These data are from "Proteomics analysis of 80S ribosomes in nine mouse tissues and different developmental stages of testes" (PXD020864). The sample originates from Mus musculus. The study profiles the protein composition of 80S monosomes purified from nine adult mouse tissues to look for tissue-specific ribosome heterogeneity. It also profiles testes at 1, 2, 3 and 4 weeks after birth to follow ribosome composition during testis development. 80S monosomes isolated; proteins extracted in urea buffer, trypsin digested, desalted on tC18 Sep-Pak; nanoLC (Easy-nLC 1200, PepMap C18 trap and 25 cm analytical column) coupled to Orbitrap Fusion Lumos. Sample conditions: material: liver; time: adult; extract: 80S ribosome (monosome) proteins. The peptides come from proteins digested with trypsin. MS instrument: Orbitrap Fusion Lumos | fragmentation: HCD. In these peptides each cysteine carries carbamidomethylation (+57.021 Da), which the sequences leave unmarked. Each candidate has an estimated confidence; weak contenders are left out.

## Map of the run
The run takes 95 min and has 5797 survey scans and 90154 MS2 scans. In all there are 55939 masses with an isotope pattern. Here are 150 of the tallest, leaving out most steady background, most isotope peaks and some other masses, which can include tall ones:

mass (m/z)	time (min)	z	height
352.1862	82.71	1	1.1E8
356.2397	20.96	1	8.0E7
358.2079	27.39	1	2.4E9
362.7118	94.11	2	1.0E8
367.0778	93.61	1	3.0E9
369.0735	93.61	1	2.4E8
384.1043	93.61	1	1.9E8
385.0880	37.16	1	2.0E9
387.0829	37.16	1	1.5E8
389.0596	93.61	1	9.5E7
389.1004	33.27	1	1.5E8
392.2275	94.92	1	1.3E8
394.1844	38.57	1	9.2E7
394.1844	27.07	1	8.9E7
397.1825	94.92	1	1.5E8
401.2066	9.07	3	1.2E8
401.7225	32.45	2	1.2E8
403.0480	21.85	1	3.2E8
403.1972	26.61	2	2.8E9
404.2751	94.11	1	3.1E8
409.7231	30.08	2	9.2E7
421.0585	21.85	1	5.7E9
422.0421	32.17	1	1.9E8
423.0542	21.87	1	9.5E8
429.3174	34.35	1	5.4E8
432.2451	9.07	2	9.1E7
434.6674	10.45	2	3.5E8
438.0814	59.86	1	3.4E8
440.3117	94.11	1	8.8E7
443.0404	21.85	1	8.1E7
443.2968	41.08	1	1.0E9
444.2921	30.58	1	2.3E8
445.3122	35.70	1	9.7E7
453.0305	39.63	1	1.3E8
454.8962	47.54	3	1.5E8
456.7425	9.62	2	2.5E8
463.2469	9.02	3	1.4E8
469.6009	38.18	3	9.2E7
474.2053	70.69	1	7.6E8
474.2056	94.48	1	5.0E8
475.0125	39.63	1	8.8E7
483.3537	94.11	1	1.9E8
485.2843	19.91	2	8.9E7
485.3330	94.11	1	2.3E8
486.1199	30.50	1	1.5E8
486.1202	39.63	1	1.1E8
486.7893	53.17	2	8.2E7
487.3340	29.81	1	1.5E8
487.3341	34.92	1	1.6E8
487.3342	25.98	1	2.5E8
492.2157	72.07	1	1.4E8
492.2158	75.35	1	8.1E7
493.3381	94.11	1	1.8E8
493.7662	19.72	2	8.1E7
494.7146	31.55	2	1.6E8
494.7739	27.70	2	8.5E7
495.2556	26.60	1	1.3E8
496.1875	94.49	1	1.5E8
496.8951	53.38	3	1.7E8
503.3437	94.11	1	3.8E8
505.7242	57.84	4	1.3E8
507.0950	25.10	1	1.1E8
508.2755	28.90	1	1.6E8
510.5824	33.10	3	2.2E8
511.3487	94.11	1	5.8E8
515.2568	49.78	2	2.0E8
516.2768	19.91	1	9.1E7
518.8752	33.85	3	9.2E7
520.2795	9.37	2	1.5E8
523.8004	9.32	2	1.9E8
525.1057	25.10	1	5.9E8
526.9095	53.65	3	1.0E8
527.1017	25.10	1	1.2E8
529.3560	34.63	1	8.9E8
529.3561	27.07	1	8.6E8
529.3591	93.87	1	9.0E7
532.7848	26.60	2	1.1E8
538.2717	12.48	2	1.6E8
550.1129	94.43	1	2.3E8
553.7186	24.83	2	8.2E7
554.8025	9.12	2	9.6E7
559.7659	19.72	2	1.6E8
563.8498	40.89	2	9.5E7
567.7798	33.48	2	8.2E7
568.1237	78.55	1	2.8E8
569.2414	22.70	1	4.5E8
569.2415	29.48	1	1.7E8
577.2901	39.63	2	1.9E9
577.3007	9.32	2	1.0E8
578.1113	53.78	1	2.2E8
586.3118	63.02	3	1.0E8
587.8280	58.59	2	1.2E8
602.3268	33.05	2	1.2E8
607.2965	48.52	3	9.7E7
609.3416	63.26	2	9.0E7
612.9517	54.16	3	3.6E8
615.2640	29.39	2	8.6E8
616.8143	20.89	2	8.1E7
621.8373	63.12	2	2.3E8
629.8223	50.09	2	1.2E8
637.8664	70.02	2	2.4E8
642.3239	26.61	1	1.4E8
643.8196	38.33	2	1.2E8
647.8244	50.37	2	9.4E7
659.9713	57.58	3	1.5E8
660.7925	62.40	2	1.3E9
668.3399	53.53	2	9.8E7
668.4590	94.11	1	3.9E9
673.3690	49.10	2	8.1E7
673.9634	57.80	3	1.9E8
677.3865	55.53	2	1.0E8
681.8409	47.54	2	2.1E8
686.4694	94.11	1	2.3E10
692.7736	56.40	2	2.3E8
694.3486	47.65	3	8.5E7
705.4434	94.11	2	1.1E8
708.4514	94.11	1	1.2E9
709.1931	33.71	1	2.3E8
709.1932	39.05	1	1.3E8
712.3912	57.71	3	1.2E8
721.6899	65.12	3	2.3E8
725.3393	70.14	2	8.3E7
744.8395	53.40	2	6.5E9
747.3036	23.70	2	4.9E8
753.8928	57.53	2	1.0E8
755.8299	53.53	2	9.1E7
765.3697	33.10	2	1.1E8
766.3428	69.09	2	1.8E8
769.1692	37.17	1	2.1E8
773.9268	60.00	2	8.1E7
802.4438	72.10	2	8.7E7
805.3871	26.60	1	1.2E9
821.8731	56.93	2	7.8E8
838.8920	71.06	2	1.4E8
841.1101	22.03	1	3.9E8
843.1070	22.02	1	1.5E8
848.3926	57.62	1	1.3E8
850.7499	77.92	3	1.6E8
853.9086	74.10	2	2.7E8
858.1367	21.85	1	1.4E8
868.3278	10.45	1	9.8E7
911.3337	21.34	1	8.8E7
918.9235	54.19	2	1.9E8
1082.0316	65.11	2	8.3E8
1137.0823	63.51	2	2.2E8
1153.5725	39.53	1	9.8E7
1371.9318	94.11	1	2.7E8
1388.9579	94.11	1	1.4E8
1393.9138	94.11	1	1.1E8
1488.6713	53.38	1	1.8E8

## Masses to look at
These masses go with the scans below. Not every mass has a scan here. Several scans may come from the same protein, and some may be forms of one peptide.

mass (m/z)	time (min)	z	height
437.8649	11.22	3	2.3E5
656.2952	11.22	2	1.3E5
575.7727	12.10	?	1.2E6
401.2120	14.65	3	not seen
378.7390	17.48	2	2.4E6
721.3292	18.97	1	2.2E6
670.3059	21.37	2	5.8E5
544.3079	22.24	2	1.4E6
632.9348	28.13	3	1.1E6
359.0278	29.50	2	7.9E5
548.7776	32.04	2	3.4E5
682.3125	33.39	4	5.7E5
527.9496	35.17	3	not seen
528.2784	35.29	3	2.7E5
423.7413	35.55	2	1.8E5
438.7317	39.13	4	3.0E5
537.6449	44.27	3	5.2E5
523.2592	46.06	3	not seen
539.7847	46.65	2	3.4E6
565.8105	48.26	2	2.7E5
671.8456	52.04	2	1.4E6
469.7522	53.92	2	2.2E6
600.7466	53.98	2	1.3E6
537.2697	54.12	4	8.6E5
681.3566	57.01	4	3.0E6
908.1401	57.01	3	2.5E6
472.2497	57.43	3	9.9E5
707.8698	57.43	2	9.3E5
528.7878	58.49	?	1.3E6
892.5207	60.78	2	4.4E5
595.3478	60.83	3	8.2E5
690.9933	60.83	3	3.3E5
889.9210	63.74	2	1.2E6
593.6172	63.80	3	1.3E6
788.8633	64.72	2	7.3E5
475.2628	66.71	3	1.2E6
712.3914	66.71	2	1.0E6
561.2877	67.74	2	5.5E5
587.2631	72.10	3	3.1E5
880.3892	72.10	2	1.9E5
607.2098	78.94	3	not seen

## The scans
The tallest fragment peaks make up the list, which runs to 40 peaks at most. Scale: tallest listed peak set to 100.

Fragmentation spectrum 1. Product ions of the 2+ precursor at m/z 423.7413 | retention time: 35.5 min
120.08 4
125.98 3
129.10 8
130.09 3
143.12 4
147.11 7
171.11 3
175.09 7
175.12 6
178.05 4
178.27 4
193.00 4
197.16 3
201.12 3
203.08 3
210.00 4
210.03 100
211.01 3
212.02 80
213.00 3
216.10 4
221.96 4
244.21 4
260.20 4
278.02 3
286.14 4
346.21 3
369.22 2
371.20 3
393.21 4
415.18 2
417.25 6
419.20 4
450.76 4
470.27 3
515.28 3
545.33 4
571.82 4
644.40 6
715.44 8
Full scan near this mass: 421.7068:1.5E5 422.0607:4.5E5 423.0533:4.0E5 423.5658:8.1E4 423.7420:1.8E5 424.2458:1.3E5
Putative peptide: MAVEGVLK (prob. 90%)
Source protein: von Willebrand factor A domain-containing protein 8 (Vwa8, Q8CC88)
Peak identities: 129.10 = y(1)-H2O; 130.09 = y(1)-NH3; 147.11 = y(1); 175.09 = a(2); 203.08 = b(2); 260.20 = y(2); 545.33 = y(5); 644.40 = y(6); 715.44 = y(7)

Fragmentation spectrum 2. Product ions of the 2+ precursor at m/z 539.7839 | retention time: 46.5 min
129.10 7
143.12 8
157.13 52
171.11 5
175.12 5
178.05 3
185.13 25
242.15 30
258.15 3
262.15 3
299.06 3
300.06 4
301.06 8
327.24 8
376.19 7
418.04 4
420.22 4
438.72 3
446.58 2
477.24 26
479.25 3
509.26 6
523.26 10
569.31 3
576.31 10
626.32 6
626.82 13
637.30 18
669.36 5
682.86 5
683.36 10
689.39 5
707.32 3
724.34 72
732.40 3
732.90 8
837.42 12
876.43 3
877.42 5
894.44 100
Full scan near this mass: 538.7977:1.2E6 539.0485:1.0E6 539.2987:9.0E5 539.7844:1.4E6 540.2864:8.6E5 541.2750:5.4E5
Putative peptide: ALGLSNFNSR (prob. 99%)
Source protein: Aldo-keto reductase family 1 member A1 (Akr1a1, Q9JII6)
Peak identities: 143.12 = internal LG-CO; 157.13 = a(2); 171.11 = internal LG; 175.12 = y(1); 185.13 = b(2); 242.15 = b(3); 258.15 = internal GLS; 262.15 = y(2); 376.19 = y(3); 438.72 = y(8)-H2O^2+; 523.26 = y(4); 637.30 = y(5); 707.32 = y(6)-NH3; 724.34 = y(6); 837.42 = y(7); 876.43 = y(8)-H2O; 877.42 = y(8)-NH3; 894.44 = y(8)

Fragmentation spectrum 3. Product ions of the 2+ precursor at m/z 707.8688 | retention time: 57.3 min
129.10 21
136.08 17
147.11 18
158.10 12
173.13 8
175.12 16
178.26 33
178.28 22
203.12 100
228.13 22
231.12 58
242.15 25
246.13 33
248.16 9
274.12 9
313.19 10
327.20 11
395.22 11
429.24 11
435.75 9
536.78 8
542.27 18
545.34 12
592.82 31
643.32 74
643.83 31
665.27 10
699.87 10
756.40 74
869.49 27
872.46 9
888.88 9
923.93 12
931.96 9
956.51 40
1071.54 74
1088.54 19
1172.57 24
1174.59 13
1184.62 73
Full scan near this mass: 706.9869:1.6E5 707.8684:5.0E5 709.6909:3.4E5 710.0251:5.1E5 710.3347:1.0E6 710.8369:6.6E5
Putative peptide: MVLDSILTTHER (prob. 99%)
Source protein: Large ribosomal subunit protein mL48 (Mrpl48, E9QPQ8)
Peak identities: 175.12 = y(1); 203.12 = a(2); 231.12 = b(2); 542.27 = y(4); 592.82 = y(10)^2+; 643.32 = y(5); 756.40 = y(6); 869.49 = y(7); 956.51 = y(8); 1071.54 = y(9); 1184.62 = y(10)

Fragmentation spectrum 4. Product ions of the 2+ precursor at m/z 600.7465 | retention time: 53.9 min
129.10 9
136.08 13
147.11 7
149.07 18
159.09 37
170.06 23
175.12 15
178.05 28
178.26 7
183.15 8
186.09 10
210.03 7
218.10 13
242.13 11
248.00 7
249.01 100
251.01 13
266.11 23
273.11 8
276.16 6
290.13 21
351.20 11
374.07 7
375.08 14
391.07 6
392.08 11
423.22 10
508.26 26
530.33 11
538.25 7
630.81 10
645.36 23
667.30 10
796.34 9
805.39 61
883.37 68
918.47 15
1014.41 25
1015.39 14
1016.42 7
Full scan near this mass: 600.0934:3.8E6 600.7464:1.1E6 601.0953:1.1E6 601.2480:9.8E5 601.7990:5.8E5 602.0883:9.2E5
Putative peptide: WMSEEDFEK (prob. 99%)
Source protein: Phosphoenolpyruvate carboxykinase, cytosolic [GTP] (Pck1, Q9Z2V4)
Peak identities: 129.10 = y(1)-H2O; 147.11 = y(1); 159.09 = imm W; 276.16 = y(2); 290.13 = a(2); 423.22 = y(3); 538.25 = y(4); 667.30 = y(5); 796.34 = y(6); 883.37 = y(7); 1014.41 = y(8)
Likely interfering peptide: EGPLCDELIR/2 at m/z 601.30, with 175.12 = y(1); 530.33 = y(4); 645.36 = y(5); 805.39 = y(6); 918.47 = y(7)

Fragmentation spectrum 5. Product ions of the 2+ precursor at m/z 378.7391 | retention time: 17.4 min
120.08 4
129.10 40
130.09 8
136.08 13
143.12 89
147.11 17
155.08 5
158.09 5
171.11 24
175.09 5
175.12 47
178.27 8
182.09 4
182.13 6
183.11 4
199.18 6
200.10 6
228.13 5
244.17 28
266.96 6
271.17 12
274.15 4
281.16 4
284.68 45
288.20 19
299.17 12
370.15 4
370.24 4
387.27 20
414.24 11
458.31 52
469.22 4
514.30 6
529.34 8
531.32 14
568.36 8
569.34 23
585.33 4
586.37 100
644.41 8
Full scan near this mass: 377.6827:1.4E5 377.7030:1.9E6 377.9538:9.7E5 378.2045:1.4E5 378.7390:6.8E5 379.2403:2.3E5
Putative peptide: AVQAVLR (prob. 80%)
Peak identities: 143.12 = a(2); 158.09 = y(1)-NH3; 171.11 = b(2); 175.12 = y(1); 200.10 = internal QA; 228.13 = internal VQ; 271.17 = a(3); 281.16 = b(3)-H2O; 288.20 = y(2); 299.17 = b(3); 370.24 = y(3)-NH3; 387.27 = y(3); 458.31 = y(4); 569.34 = y(5)-NH3; 586.37 = y(5)

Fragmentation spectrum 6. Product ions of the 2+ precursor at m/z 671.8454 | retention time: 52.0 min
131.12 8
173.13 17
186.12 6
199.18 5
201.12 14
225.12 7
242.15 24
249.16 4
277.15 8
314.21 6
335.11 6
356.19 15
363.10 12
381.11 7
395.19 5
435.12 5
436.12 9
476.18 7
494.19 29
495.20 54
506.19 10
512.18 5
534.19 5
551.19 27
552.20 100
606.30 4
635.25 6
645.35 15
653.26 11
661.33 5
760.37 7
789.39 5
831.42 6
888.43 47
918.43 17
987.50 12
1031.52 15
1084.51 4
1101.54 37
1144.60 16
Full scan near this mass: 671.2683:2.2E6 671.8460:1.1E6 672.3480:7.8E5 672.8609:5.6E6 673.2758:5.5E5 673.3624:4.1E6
Putative peptide: LQNVGADWVNAR (prob. 99%)
Source protein: Starch-binding domain-containing protein 1 (Stbd1, Q8C7E7)
Peak identities: 225.12 = b(2)-NH3; 242.15 = b(2); 356.19 = b(3); 606.30 = y(11)-H2O^2+; 645.35 = y(5); 760.37 = y(6); 831.42 = y(7); 888.43 = y(8); 987.50 = y(9); 1084.51 = y(10)-NH3; 1101.54 = y(10)

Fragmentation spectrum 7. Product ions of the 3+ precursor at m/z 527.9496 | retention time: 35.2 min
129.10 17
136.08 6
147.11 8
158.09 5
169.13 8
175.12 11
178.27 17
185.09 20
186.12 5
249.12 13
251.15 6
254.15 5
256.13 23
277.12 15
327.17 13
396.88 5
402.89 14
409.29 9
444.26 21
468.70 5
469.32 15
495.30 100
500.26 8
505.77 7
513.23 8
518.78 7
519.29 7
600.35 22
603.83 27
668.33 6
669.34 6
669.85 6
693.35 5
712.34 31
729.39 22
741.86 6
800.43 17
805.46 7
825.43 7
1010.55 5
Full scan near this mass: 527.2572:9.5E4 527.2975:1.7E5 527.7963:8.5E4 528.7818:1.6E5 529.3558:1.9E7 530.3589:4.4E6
Putative peptide: EFVPVGKIPDTHSR (prob. 99%)
Source protein: Starch-binding domain-containing protein 1 (Stbd1, Q8C7E7)
Peak identities: 158.09 = y(1)-NH3; 175.12 = y(1); 249.12 = a(2); 254.15 = internal PVG; 277.12 = b(2); 402.89 = y(11)^3+; 500.26 = y(4); 505.77 = y(9)^2+; 603.83 = y(11)^2+; 712.34 = y(6); 825.43 = y(7); 1010.55 = y(9)

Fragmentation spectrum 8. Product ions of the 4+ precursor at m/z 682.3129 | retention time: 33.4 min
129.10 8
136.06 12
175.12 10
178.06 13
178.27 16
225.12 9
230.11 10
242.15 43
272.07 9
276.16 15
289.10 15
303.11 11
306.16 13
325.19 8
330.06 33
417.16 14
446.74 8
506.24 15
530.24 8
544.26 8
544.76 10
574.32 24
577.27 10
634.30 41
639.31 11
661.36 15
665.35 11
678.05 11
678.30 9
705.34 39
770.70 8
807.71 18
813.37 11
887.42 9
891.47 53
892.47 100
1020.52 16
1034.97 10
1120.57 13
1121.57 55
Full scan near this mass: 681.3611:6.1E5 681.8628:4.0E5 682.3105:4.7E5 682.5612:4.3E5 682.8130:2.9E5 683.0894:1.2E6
Putative peptide: CQQLQQEYSRKEEEGQAGAAEMR (prob. 90%)
Source protein: CDK5 regulatory subunit-associated protein 3 (Cdk5rap3, Q99LM2)
Peak identities: 175.12 = y(1); 272.07 = b(2)-NH3; 289.10 = b(2); 306.16 = y(2); 417.16 = b(3); 506.24 = y(4); 530.24 = b(4); 577.27 = y(5); 634.30 = y(6); 678.05 = precursor-NH3^4+; 678.30 = precursor-NH3^4+ isotope; 705.34 = y(7); 770.70 = y(20)^3+; 807.71 = b(21)^3+; 813.37 = y(21)^3+; 1034.97 = y(18)^2+

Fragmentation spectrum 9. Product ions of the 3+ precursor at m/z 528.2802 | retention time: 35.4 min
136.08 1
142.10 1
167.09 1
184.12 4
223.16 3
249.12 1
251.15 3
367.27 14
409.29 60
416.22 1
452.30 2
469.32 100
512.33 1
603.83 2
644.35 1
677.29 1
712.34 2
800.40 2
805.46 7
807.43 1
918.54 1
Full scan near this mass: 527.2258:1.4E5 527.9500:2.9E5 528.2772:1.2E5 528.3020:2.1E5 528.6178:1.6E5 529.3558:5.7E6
Putative peptide: EFVPVGKIPDTHSR selected as M+1 (prob. 50%)
Source protein: Starch-binding domain-containing protein 1 (Stbd1, Q8C7E7), if the peptide is right
Peak identities: 249.12 = a(2); 603.83 = y(11)^2+; 644.35 = y(12)-H2O^2+; 712.34 = y(6)

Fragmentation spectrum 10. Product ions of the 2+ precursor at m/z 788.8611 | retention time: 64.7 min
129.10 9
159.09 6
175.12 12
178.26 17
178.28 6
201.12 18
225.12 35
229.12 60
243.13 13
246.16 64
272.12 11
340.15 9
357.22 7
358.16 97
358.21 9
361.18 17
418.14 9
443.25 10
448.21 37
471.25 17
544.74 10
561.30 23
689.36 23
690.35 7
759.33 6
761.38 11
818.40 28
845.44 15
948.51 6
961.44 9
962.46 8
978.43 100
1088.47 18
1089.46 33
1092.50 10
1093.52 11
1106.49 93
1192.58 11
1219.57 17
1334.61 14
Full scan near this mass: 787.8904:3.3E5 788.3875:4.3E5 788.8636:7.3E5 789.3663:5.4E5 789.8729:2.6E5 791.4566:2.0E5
Putative peptide: (ac)-SLDIQCEQLSDAR (prob. 90%)
Source protein: Ribonuclease inhibitor (Rnh1, Q91VI7)
Peak identities: 175.12 = y(1); 201.12 = internal LS; 225.12 = b(2)-H2O; 229.12 = internal LD; 243.13 = b(2); 246.16 = y(2); 340.15 = b(3)-H2O; 358.16 = b(3); 361.18 = y(3); 418.14 = internal QCE; 443.25 = a(4); 448.21 = y(4); 471.25 = b(4); 544.74 = y(9)-H2O^2+; 561.30 = y(5); 689.36 = y(6); 759.33 = b(6); 818.40 = y(7); 978.43 = y(8); 1088.47 = y(9)-H2O; 1089.46 = y(9)-NH3; 1106.49 = y(9); 1219.57 = y(10); 1334.61 = y(11)

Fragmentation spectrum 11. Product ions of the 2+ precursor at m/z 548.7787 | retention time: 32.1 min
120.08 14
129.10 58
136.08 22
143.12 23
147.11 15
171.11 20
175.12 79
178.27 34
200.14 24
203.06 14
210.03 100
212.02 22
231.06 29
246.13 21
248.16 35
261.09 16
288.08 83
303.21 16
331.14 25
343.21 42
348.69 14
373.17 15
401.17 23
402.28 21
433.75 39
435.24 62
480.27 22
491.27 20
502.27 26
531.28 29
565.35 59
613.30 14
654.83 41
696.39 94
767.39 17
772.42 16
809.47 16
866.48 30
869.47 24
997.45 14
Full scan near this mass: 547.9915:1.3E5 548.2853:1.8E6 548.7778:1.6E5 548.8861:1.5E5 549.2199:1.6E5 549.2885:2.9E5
Putative peptide: DDGLMYVKR (prob. 90%)
Source protein: Arylacetamide deacetylase (Aadac, Q99PG0)
Peak identities: 136.08 = imm Y; 143.12 = internal GL-CO; 171.11 = internal GL; 175.12 = y(1); 203.06 = a(2); 231.06 = b(2); 288.08 = b(3); 303.21 = y(2); 348.69 = y(5)^2+; 373.17 = a(4); 401.17 = b(4); 402.28 = y(3); 433.75 = y(7)^2+; 491.27 = y(8)^2+; 565.35 = y(4); 696.39 = y(5); 809.47 = y(6); 866.48 = y(7)

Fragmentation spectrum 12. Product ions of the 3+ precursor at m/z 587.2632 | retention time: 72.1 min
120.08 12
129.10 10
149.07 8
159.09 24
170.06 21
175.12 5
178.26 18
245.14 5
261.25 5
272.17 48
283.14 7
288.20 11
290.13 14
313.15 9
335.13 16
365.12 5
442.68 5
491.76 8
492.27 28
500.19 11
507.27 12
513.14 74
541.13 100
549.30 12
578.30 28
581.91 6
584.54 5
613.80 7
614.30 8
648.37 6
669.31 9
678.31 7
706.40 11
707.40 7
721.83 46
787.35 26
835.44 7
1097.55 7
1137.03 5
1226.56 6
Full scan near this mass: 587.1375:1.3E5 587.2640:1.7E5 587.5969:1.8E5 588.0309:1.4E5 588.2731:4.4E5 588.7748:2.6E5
Relative to scan 4, the neutral mass is about 559.29 Da heavier. Shifted by that mass: that scan's y(1) to 706.40 (y(6) here), y(2) to 835.44 (y(7) here), y(4) to 1097.55 (y(9) here), y(5) to 1226.56 (y(10) here).
Putative peptide: WMSEEDFEKAFNAR (prob. 99%)
Source protein: Phosphoenolpyruvate carboxykinase, cytosolic [GTP] (Pck1, Q9Z2V4)
Peak identities: 120.08 = imm F; 159.09 = imm W; 175.12 = y(1); 290.13 = a(2); 491.76 = y(8)^2+; 507.27 = y(4); 578.30 = y(5); 613.80 = y(10)^2+; 614.30 = y(10)^2+ isotope; 669.31 = y(11)-H2O^2+; 678.31 = y(11)^2+; 706.40 = y(6); 721.83 = y(12)^2+; 787.35 = y(13)^2+; 835.44 = y(7); 1097.55 = y(9); 1226.56 = y(10)

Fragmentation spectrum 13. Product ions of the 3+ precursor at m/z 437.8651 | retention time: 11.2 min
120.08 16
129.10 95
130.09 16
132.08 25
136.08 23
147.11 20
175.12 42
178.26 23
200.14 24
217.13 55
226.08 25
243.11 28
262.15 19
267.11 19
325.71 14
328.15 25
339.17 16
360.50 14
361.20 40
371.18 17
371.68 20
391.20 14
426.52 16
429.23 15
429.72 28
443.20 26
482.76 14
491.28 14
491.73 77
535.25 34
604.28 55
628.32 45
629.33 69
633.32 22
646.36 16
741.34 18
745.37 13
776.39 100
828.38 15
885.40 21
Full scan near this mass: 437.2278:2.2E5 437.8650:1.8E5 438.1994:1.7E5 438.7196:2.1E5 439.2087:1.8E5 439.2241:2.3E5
Putative peptide: NQSPGSHGGEWR (prob. 99%)
Source protein: Starch-binding domain-containing protein 1 (Stbd1, Q8C7E7)
Peak identities: 175.12 = y(1); 226.08 = b(2)-NH3; 243.11 = b(2); 328.15 = y(9)^3+; 361.20 = y(2); 371.18 = y(6)^2+; 443.20 = y(8)^2+; 491.73 = y(9)^2+; 535.25 = y(10)^2+; 604.28 = y(5); 741.34 = y(6); 828.38 = y(7); 885.40 = y(8)

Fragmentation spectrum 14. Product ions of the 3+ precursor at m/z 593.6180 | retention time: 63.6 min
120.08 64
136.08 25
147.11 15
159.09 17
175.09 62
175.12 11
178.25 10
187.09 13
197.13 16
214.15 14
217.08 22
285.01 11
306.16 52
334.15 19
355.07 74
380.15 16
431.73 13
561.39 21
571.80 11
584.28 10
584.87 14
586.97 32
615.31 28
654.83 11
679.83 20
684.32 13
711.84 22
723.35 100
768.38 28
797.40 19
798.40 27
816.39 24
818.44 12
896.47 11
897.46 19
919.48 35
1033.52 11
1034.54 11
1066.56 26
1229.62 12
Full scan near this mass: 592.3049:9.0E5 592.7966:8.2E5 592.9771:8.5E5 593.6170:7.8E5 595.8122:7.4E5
Putative peptide: FWSEYFTTDRGLEK (prob. 99%)
Source protein: Arylacetamide deacetylase (Aadac, Q99PG0)
Peak identities: 120.08 = imm F; 136.08 = imm Y; 147.11 = y(1); 159.09 = imm W; 217.08 = internal SE; 306.16 = a(2); 334.15 = b(2); 380.15 = internal SEY; 615.31 = y(10)^2+; 679.83 = y(11)^2+; 723.35 = y(12)^2+; 816.39 = y(13)^2+; 818.44 = y(7); 919.48 = y(8); 1066.56 = y(9); 1229.62 = y(10)

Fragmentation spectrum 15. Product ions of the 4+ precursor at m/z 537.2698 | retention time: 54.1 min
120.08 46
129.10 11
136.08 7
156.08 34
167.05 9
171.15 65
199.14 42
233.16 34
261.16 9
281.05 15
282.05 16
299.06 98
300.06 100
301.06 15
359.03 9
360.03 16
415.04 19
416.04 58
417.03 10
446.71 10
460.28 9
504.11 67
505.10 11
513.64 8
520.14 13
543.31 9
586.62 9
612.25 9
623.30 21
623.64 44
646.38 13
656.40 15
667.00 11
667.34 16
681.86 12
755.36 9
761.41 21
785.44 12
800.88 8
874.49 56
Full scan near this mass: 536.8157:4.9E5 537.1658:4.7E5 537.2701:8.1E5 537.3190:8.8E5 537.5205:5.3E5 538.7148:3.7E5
Putative peptide: FLQTGHEDKVVHGWWGIH (prob. 90%)
Source protein: Starch-binding domain-containing protein 1 (Stbd1, Q8C7E7)
Peak identities: 120.08 = imm F; 156.08 = y(1); 233.16 = a(2); 261.16 = b(2); 446.71 = y(7)^2+; 586.62 = y(15)^3+; 667.00 = y(17)^3+; 667.34 = y(11)^2+; 755.36 = y(6)

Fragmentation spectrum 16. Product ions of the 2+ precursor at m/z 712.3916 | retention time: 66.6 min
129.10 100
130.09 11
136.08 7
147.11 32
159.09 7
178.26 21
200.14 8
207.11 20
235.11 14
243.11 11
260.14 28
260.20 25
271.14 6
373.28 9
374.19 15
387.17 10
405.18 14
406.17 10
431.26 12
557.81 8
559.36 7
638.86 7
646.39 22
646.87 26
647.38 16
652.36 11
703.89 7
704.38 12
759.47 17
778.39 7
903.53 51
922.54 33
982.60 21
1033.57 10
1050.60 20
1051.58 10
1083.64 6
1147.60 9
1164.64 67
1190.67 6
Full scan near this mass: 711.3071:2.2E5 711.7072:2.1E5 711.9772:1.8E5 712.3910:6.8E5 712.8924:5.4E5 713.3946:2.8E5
Putative peptide: MKNQYLSWLIK (prob. 99%)
Source protein: Arylacetamide deacetylase (Aadac, Q99PG0)
Peak identities: 129.10 = y(1)-H2O; 130.09 = y(1)-NH3; 136.08 = imm Y; 147.11 = y(1); 159.09 = imm W; 243.11 = internal NQ; 260.14 = b(2); 260.20 = y(2); 373.28 = y(3); 374.19 = b(3); 406.17 = internal NQY; 559.36 = y(4); 646.39 = y(5); 646.87 = y(10)^2+; 703.89 = precursor-NH3^2+; 759.47 = y(6); 778.39 = b(6); 922.54 = y(7); 1033.57 = y(8)-NH3; 1050.60 = y(8); 1147.60 = y(9)-NH3; 1164.64 = y(9)

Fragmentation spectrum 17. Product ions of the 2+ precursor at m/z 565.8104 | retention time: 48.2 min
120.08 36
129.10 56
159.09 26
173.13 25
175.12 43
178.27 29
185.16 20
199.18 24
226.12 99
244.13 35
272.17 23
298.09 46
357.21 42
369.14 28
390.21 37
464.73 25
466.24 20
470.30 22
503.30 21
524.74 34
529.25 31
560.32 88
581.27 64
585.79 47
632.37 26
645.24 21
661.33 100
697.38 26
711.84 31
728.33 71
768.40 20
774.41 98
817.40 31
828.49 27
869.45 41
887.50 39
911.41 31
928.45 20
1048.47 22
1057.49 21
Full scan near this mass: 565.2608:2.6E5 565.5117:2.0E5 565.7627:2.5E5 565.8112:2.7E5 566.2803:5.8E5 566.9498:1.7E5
Putative peptide: (carb)-TVIITQEQR (prob. 90%)
Source protein: Phosphoenolpyruvate carboxykinase, cytosolic [GTP] (Pck1, Q9Z2V4)
Peak identities: 175.12 = y(1); 226.12 = b(2)-H2O; 244.13 = b(2); 357.21 = b(3); 470.30 = b(4); 661.33 = y(5); 774.41 = y(6); 887.50 = y(7)

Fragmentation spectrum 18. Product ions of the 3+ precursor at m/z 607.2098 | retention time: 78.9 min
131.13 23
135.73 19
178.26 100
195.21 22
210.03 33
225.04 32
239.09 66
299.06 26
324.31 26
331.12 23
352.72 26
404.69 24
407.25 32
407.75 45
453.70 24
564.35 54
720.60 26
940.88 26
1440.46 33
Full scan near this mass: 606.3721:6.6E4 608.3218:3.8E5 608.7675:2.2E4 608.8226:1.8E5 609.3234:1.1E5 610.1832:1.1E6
Putative peptide: not identified

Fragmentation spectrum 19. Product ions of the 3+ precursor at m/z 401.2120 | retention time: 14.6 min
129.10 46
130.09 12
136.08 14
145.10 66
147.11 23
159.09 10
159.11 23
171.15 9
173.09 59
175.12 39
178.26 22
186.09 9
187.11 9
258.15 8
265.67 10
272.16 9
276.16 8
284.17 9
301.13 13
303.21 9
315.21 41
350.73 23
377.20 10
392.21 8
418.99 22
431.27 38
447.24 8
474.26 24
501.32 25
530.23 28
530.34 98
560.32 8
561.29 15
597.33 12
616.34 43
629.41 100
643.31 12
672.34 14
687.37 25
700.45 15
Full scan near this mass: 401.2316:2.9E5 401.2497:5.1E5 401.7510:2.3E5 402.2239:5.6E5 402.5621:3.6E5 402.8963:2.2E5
Putative peptide: unidentified

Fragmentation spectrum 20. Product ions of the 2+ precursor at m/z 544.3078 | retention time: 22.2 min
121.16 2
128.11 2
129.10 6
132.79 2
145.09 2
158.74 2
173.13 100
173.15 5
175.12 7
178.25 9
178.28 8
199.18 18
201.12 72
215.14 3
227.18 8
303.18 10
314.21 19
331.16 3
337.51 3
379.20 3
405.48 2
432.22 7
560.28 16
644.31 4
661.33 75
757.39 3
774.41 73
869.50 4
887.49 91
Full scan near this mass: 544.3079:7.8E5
Against scan 17, this peptide measures about 43.01 Da lighter. Shared peaks include scan 17's y(1), y(5), y(6) and y(7). Shifted by that mass: that scan's b(2) to 201.12, b(3) to 314.21.
Putative peptide: TVIITQEQR (prob. 99%)
Source protein: Phosphoenolpyruvate carboxykinase, cytosolic [GTP] (Pck1, Q9Z2V4)
Peak identities: 173.13 = a(2); 175.12 = y(1); 199.18 = internal II-CO; 201.12 = b(2); 215.14 = internal IT; 227.18 = internal II; 303.18 = y(2); 314.21 = b(3); 331.16 = y(5)^2+; 432.22 = y(3); 560.28 = y(4); 644.31 = y(5)-NH3; 661.33 = y(5); 757.39 = y(6)-NH3; 774.41 = y(6); 887.49 = y(7)

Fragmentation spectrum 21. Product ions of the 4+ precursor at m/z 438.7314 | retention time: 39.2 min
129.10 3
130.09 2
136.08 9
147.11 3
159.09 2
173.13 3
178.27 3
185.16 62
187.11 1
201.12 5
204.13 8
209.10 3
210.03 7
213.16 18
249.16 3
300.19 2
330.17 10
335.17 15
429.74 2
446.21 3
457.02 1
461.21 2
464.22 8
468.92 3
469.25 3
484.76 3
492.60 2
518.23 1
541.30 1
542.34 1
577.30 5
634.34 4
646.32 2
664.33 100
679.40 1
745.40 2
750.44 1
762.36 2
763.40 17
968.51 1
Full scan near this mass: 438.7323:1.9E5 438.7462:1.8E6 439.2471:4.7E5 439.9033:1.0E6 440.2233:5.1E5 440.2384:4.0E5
Putative peptide: YLAHWLSMAHRPAAK (prob. 90%)
Source protein: Phosphoenolpyruvate carboxykinase, cytosolic [GTP] (Pck1, Q9Z2V4)
Peak identities: 129.10 = y(1)-H2O; 130.09 = y(1)-NH3; 136.08 = imm Y; 147.11 = y(1); 159.09 = imm W; 201.12 = y(2)-NH3; 249.16 = a(2); 468.92 = y(12)^3+; 469.25 = y(12)^3+ isotope; 484.76 = y(9)^2+; 492.60 = y(13)^3+; 541.30 = y(10)^2+; 542.34 = y(5); 634.34 = y(11)^2+; 679.40 = y(6); 750.44 = y(7); 968.51 = y(9)
Likely interfering peptide: LVSLEMGK/2 at m/z 438.75, with 204.13 = y(2); 213.16 = b(2); 300.19 = b(3); 335.17 = y(3); 464.22 = y(4); 577.30 = y(5); 664.33 = y(6); 763.40 = y(7)

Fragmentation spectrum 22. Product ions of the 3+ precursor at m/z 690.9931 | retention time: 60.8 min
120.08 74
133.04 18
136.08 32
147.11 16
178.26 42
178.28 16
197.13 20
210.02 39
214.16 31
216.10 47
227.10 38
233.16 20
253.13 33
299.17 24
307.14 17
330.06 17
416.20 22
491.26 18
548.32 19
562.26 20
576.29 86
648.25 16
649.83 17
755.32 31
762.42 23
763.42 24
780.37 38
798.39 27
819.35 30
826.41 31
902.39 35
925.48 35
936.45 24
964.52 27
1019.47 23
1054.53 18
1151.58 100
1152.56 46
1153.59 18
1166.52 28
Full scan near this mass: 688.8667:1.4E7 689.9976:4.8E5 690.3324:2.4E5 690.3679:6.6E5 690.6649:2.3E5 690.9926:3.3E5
Putative peptide: QLGCQDAFPEVYDKICK (prob. 99%)
Source protein: Delta(24)-sterol reductase (Dhcr24, Q8VCH6)
Peak identities: 120.08 = imm F; 133.04 = imm C(cam); 136.08 = imm Y; 147.11 = y(1); 214.16 = a(2); 227.10 = internal PE; 299.17 = b(3); 307.14 = y(2); 548.32 = y(4); 576.29 = y(9)^2+; 649.83 = y(10)^2+; 755.32 = b(7)-H2O; 826.41 = y(6); 902.39 = b(8)-H2O; 925.48 = y(7); 1054.53 = y(8); 1151.58 = y(9)

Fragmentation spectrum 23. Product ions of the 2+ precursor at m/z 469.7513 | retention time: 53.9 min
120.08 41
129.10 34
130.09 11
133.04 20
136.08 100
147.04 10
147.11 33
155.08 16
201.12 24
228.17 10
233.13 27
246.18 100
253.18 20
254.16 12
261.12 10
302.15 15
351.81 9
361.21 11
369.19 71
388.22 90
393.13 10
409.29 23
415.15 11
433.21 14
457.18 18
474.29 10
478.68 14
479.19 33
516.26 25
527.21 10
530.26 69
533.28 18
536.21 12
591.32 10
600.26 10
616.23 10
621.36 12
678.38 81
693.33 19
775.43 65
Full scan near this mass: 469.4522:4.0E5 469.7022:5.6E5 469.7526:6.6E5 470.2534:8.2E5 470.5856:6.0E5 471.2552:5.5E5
Putative peptide: YPGFIDVK (prob. 99%)
Source protein: Arylacetamide deacetylase (Aadac, Q99PG0)
Peak identities: 120.08 = imm F; 129.10 = y(1)-H2O; 130.09 = y(1)-NH3; 136.08 = imm Y; 147.11 = y(1); 155.08 = internal PG; 228.17 = y(2)-H2O; 233.13 = a(2); 246.18 = y(2); 261.12 = b(2); 302.15 = internal PGF; 361.21 = y(3); 388.22 = y(7)^2+; 433.21 = internal GFID; 474.29 = y(4); 530.26 = internal PGFID; 621.36 = y(5); 678.38 = y(6); 693.33 = b(6); 775.43 = y(7)

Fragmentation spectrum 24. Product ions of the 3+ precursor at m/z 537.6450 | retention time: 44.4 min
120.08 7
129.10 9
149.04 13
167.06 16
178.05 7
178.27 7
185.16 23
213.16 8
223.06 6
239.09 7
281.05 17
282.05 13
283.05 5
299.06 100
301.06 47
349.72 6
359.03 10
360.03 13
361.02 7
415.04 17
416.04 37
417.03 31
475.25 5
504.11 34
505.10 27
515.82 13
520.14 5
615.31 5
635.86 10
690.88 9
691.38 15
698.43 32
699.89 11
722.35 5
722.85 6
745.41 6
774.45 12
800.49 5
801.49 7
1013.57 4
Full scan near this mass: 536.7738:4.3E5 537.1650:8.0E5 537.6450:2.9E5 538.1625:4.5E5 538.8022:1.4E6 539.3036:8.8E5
Putative peptide: VIQGSLDSLPQAVRK (prob. 90%)
Source protein: Phosphoenolpyruvate carboxykinase, cytosolic [GTP] (Pck1, Q9Z2V4)
Peak identities: 129.10 = y(1)-H2O; 185.16 = a(2); 213.16 = b(2); 349.72 = y(6)^2+; 635.86 = y(12)^2+; 690.88 = y(13)-H2O^2+; 691.38 = y(13)-NH3^2+; 698.43 = y(6); 699.89 = y(13)^2+; 1013.57 = y(9)

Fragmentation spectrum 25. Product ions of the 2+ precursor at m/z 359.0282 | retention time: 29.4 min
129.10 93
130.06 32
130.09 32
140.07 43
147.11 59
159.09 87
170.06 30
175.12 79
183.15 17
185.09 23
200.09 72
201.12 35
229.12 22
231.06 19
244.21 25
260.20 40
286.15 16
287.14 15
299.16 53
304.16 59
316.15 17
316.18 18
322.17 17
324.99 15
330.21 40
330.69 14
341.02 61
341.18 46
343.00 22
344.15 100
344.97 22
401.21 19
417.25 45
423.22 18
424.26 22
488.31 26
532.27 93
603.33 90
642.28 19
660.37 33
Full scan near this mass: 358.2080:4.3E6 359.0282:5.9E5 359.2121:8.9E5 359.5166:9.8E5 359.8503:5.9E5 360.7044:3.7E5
Putative peptide: none found

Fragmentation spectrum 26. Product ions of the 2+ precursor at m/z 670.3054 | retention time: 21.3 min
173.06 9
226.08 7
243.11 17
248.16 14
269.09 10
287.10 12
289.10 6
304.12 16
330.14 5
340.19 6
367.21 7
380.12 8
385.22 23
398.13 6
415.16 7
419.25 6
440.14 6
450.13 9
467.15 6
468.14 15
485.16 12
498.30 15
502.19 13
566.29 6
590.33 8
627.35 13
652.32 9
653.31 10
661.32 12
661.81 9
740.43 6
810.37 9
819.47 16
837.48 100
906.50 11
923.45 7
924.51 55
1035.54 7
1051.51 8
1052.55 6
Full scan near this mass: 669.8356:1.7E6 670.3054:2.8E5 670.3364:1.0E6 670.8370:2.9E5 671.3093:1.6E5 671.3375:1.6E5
Putative peptide: CQQLQQEYSR (prob. 90%)
Source protein: CDK5 regulatory subunit-associated protein 3 (Cdk5rap3, Q99LM2)
Peak identities: 289.10 = b(2); 810.37 = y(6); 923.45 = y(7); 1051.51 = y(8)
Likely interfering peptide: GDNQSPIELHTK/2 at m/z 669.84, with 173.06 = b(2); 248.16 = y(2); 287.10 = b(3); 385.22 = y(3); 415.16 = b(4); 498.30 = y(4); 502.19 = b(5); 627.35 = y(5); 740.43 = y(6); 837.48 = y(7); 924.51 = y(8)

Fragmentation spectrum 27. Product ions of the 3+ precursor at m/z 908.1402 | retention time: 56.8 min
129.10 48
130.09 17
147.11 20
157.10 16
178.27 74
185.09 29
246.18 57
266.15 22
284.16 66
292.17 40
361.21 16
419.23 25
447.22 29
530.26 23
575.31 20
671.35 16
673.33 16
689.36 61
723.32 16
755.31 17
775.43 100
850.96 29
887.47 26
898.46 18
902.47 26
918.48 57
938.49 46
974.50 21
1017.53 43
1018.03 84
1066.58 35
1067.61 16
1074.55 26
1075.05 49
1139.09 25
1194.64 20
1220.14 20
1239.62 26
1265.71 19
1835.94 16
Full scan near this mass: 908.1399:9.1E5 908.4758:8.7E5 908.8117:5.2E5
Compared with scan 23, the neutral mass is about 1783.91 Da heavier. Recurring here: that scan's y(1), y(2), y(3) and y(7).
Putative peptide: SPVYKNPTPGSSELAQKYPGFIDVK (prob. 99%)
Source protein: Arylacetamide deacetylase (Aadac, Q99PG0)
Peak identities: 129.10 = y(1)-H2O; 130.09 = y(1)-NH3; 147.11 = y(1); 157.10 = a(2); 185.09 = b(2); 246.18 = y(2); 266.15 = b(3)-H2O; 284.16 = b(3); 292.17 = internal YK; 361.21 = y(3); 419.23 = a(4); 447.22 = b(4); 530.26 = internal PGFID; 575.31 = b(5); 671.35 = b(6)-H2O; 689.36 = b(6); 775.43 = y(7); 887.47 = b(8); 902.47 = precursor-NH3^3+; 918.48 = y(17)^2+; 938.49 = y(8); 974.50 = b(18)^2+; 1017.53 = y(19)^2+; 1018.03 = y(19)^2+ isotope; 1066.58 = y(9); 1074.55 = y(20)^2+; 1075.05 = y(20)^2+ isotope; 1194.64 = y(10); 1220.14 = y(22)^2+; 1265.71 = y(11); 1835.94 = y(17)

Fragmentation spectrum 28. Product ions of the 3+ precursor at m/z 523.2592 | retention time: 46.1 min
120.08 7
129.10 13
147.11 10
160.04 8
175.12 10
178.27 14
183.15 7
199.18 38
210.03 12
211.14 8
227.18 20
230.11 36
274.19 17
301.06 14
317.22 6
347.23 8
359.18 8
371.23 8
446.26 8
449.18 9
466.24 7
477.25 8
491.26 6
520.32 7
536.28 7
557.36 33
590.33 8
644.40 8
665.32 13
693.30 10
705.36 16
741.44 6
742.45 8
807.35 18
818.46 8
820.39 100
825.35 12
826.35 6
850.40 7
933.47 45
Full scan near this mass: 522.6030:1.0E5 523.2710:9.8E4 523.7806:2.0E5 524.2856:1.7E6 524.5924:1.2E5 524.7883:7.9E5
Putative peptide: no peptide assigned

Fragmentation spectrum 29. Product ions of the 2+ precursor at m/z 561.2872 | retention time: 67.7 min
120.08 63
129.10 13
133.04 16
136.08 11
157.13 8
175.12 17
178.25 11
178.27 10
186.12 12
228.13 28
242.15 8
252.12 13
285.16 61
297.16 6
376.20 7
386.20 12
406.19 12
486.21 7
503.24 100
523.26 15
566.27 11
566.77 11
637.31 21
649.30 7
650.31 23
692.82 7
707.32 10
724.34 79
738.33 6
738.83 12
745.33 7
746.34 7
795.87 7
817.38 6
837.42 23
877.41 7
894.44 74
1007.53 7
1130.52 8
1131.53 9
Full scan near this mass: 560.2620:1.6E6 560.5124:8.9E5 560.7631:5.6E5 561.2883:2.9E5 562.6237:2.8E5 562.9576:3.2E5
Against scan 2, the neutral mass is about 43.01 Da heavier. The peaks in common include that scan's y(1), y(3), y(4), y(5), y(6), y(7) and y(8). Moved by the same mass: scan 2's b(2) to 228.13, b(3) to 285.16.
Putative peptide: (carb)-ALGLSNFNSR (prob. 85%)
Source protein: Aldo-keto reductase family 1 member A1 (Akr1a1, Q9JII6)
Peak identities: 120.08 = imm F; 175.12 = y(1); 228.13 = b(2); 285.16 = b(3); 376.20 = y(3); 523.26 = y(4); 637.31 = y(5); 707.32 = y(6)-NH3; 724.34 = y(6); 837.42 = y(7); 877.41 = y(8)-NH3; 894.44 = y(8); 1007.53 = y(9)

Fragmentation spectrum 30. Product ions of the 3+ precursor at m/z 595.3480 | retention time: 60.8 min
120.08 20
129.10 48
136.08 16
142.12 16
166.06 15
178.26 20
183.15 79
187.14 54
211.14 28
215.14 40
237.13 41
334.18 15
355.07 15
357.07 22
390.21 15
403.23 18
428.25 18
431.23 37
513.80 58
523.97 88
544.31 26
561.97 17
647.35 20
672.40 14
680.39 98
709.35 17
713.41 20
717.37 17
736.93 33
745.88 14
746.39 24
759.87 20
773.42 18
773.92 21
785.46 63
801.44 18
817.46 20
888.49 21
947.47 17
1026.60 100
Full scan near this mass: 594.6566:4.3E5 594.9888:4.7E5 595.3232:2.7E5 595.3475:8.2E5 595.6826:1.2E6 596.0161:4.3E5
Putative peptide: LTPIGYIPKENALNLK (prob. 90%)
Source protein: Phosphoenolpyruvate carboxykinase, cytosolic [GTP] (Pck1, Q9Z2V4)
Peak identities: 129.10 = y(1)-H2O; 136.08 = imm Y; 187.14 = a(2); 215.14 = b(2); 334.18 = internal IGY; 431.23 = internal PIGY; 513.80 = y(9)^2+; 523.97 = y(14)^3+; 544.31 = internal PIGYI; 672.40 = y(6); 680.39 = y(12)^2+; 736.93 = y(13)^2+; 785.46 = y(14)^2+; 1026.60 = y(9)

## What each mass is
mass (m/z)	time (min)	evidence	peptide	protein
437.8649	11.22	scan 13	NQSPGSHGGEWR	Stbd1
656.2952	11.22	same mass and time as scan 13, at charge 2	NQSPGSHGGEWR	Stbd1
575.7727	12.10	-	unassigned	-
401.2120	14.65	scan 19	unassigned	-
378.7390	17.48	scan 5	AVQAVLR (uncertain)	-
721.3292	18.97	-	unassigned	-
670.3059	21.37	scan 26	CQQLQQEYSR	Cdk5rap3
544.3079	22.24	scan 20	TVIITQEQR	Pck1
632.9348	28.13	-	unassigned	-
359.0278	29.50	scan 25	unassigned	-
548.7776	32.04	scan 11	DDGLMYVKR	Aadac
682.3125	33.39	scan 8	CQQLQQEYSRKEEEGQAGAAEMR	Cdk5rap3
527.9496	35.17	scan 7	EFVPVGKIPDTHSR	Stbd1
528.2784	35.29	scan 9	EFVPVGKIPDTHSR selected as M+1 (uncertain)	Stbd1, if the peptide is right
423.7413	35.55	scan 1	MAVEGVLK	Vwa8
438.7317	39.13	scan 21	YLAHWLSMAHRPAAK	Pck1
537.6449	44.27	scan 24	VIQGSLDSLPQAVRK	Pck1
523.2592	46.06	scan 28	unassigned	-
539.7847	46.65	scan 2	ALGLSNFNSR	Akr1a1
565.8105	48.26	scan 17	(carb)-TVIITQEQR	Pck1
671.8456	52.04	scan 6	LQNVGADWVNAR	Stbd1
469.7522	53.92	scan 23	YPGFIDVK	Aadac
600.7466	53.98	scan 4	WMSEEDFEK	Pck1
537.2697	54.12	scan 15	FLQTGHEDKVVHGWWGIH	Stbd1
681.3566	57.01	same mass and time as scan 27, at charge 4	SPVYKNPTPGSSELAQKYPGFIDVK	Aadac
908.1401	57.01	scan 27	SPVYKNPTPGSSELAQKYPGFIDVK	Aadac
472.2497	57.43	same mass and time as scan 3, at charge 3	MVLDSILTTHER	Mrpl48
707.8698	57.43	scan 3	MVLDSILTTHER	Mrpl48
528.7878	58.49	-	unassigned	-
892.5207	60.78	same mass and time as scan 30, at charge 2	LTPIGYIPKENALNLK	Pck1
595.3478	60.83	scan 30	LTPIGYIPKENALNLK	Pck1
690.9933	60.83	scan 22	QLGCQDAFPEVYDKICK	Dhcr24
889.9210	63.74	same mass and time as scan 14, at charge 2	FWSEYFTTDRGLEK	Aadac
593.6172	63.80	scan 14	FWSEYFTTDRGLEK	Aadac
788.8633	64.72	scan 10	(ac)-SLDIQCEQLSDAR	Rnh1
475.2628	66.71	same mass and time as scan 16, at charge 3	MKNQYLSWLIK	Aadac
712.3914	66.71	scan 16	MKNQYLSWLIK	Aadac
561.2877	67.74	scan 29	(carb)-ALGLSNFNSR	Akr1a1
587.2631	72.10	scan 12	WMSEEDFEKAFNAR	Pck1
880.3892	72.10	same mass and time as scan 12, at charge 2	WMSEEDFEKAFNAR	Pck1
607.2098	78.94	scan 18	unassigned	-

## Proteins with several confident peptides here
- Scans 4, 12, 17, 20, 21, 24 and 30: 6 peptides of Phosphoenolpyruvate carboxykinase, cytosolic [GTP] (Pck1, Q9Z2V4). These scans cover residues 15-29, 92-100, 116-129, 493-507 and 552-567 of its 622 residues.
- Scans 6, 7, 13 and 15: 4 peptides of Starch-binding domain-containing protein 1 (Stbd1, Q8C7E7). These scans cover residues 102-127, 135-146 and 321-338 of its 338 residues. Scan 9 may belong here too.
- Scans 8 and 26: 2 peptides of CDK5 regulatory subunit-associated protein 3 (Cdk5rap3, Q99LM2). These scans cover residues 136-158 of its 503 residues.
- Scans 11, 14, 16, 23 and 27: 5 peptides of Arylacetamide deacetylase (Aadac, Q99PG0). These scans cover residues 248-261, 293-317, 346-354 and 386-396 of its 398 residues.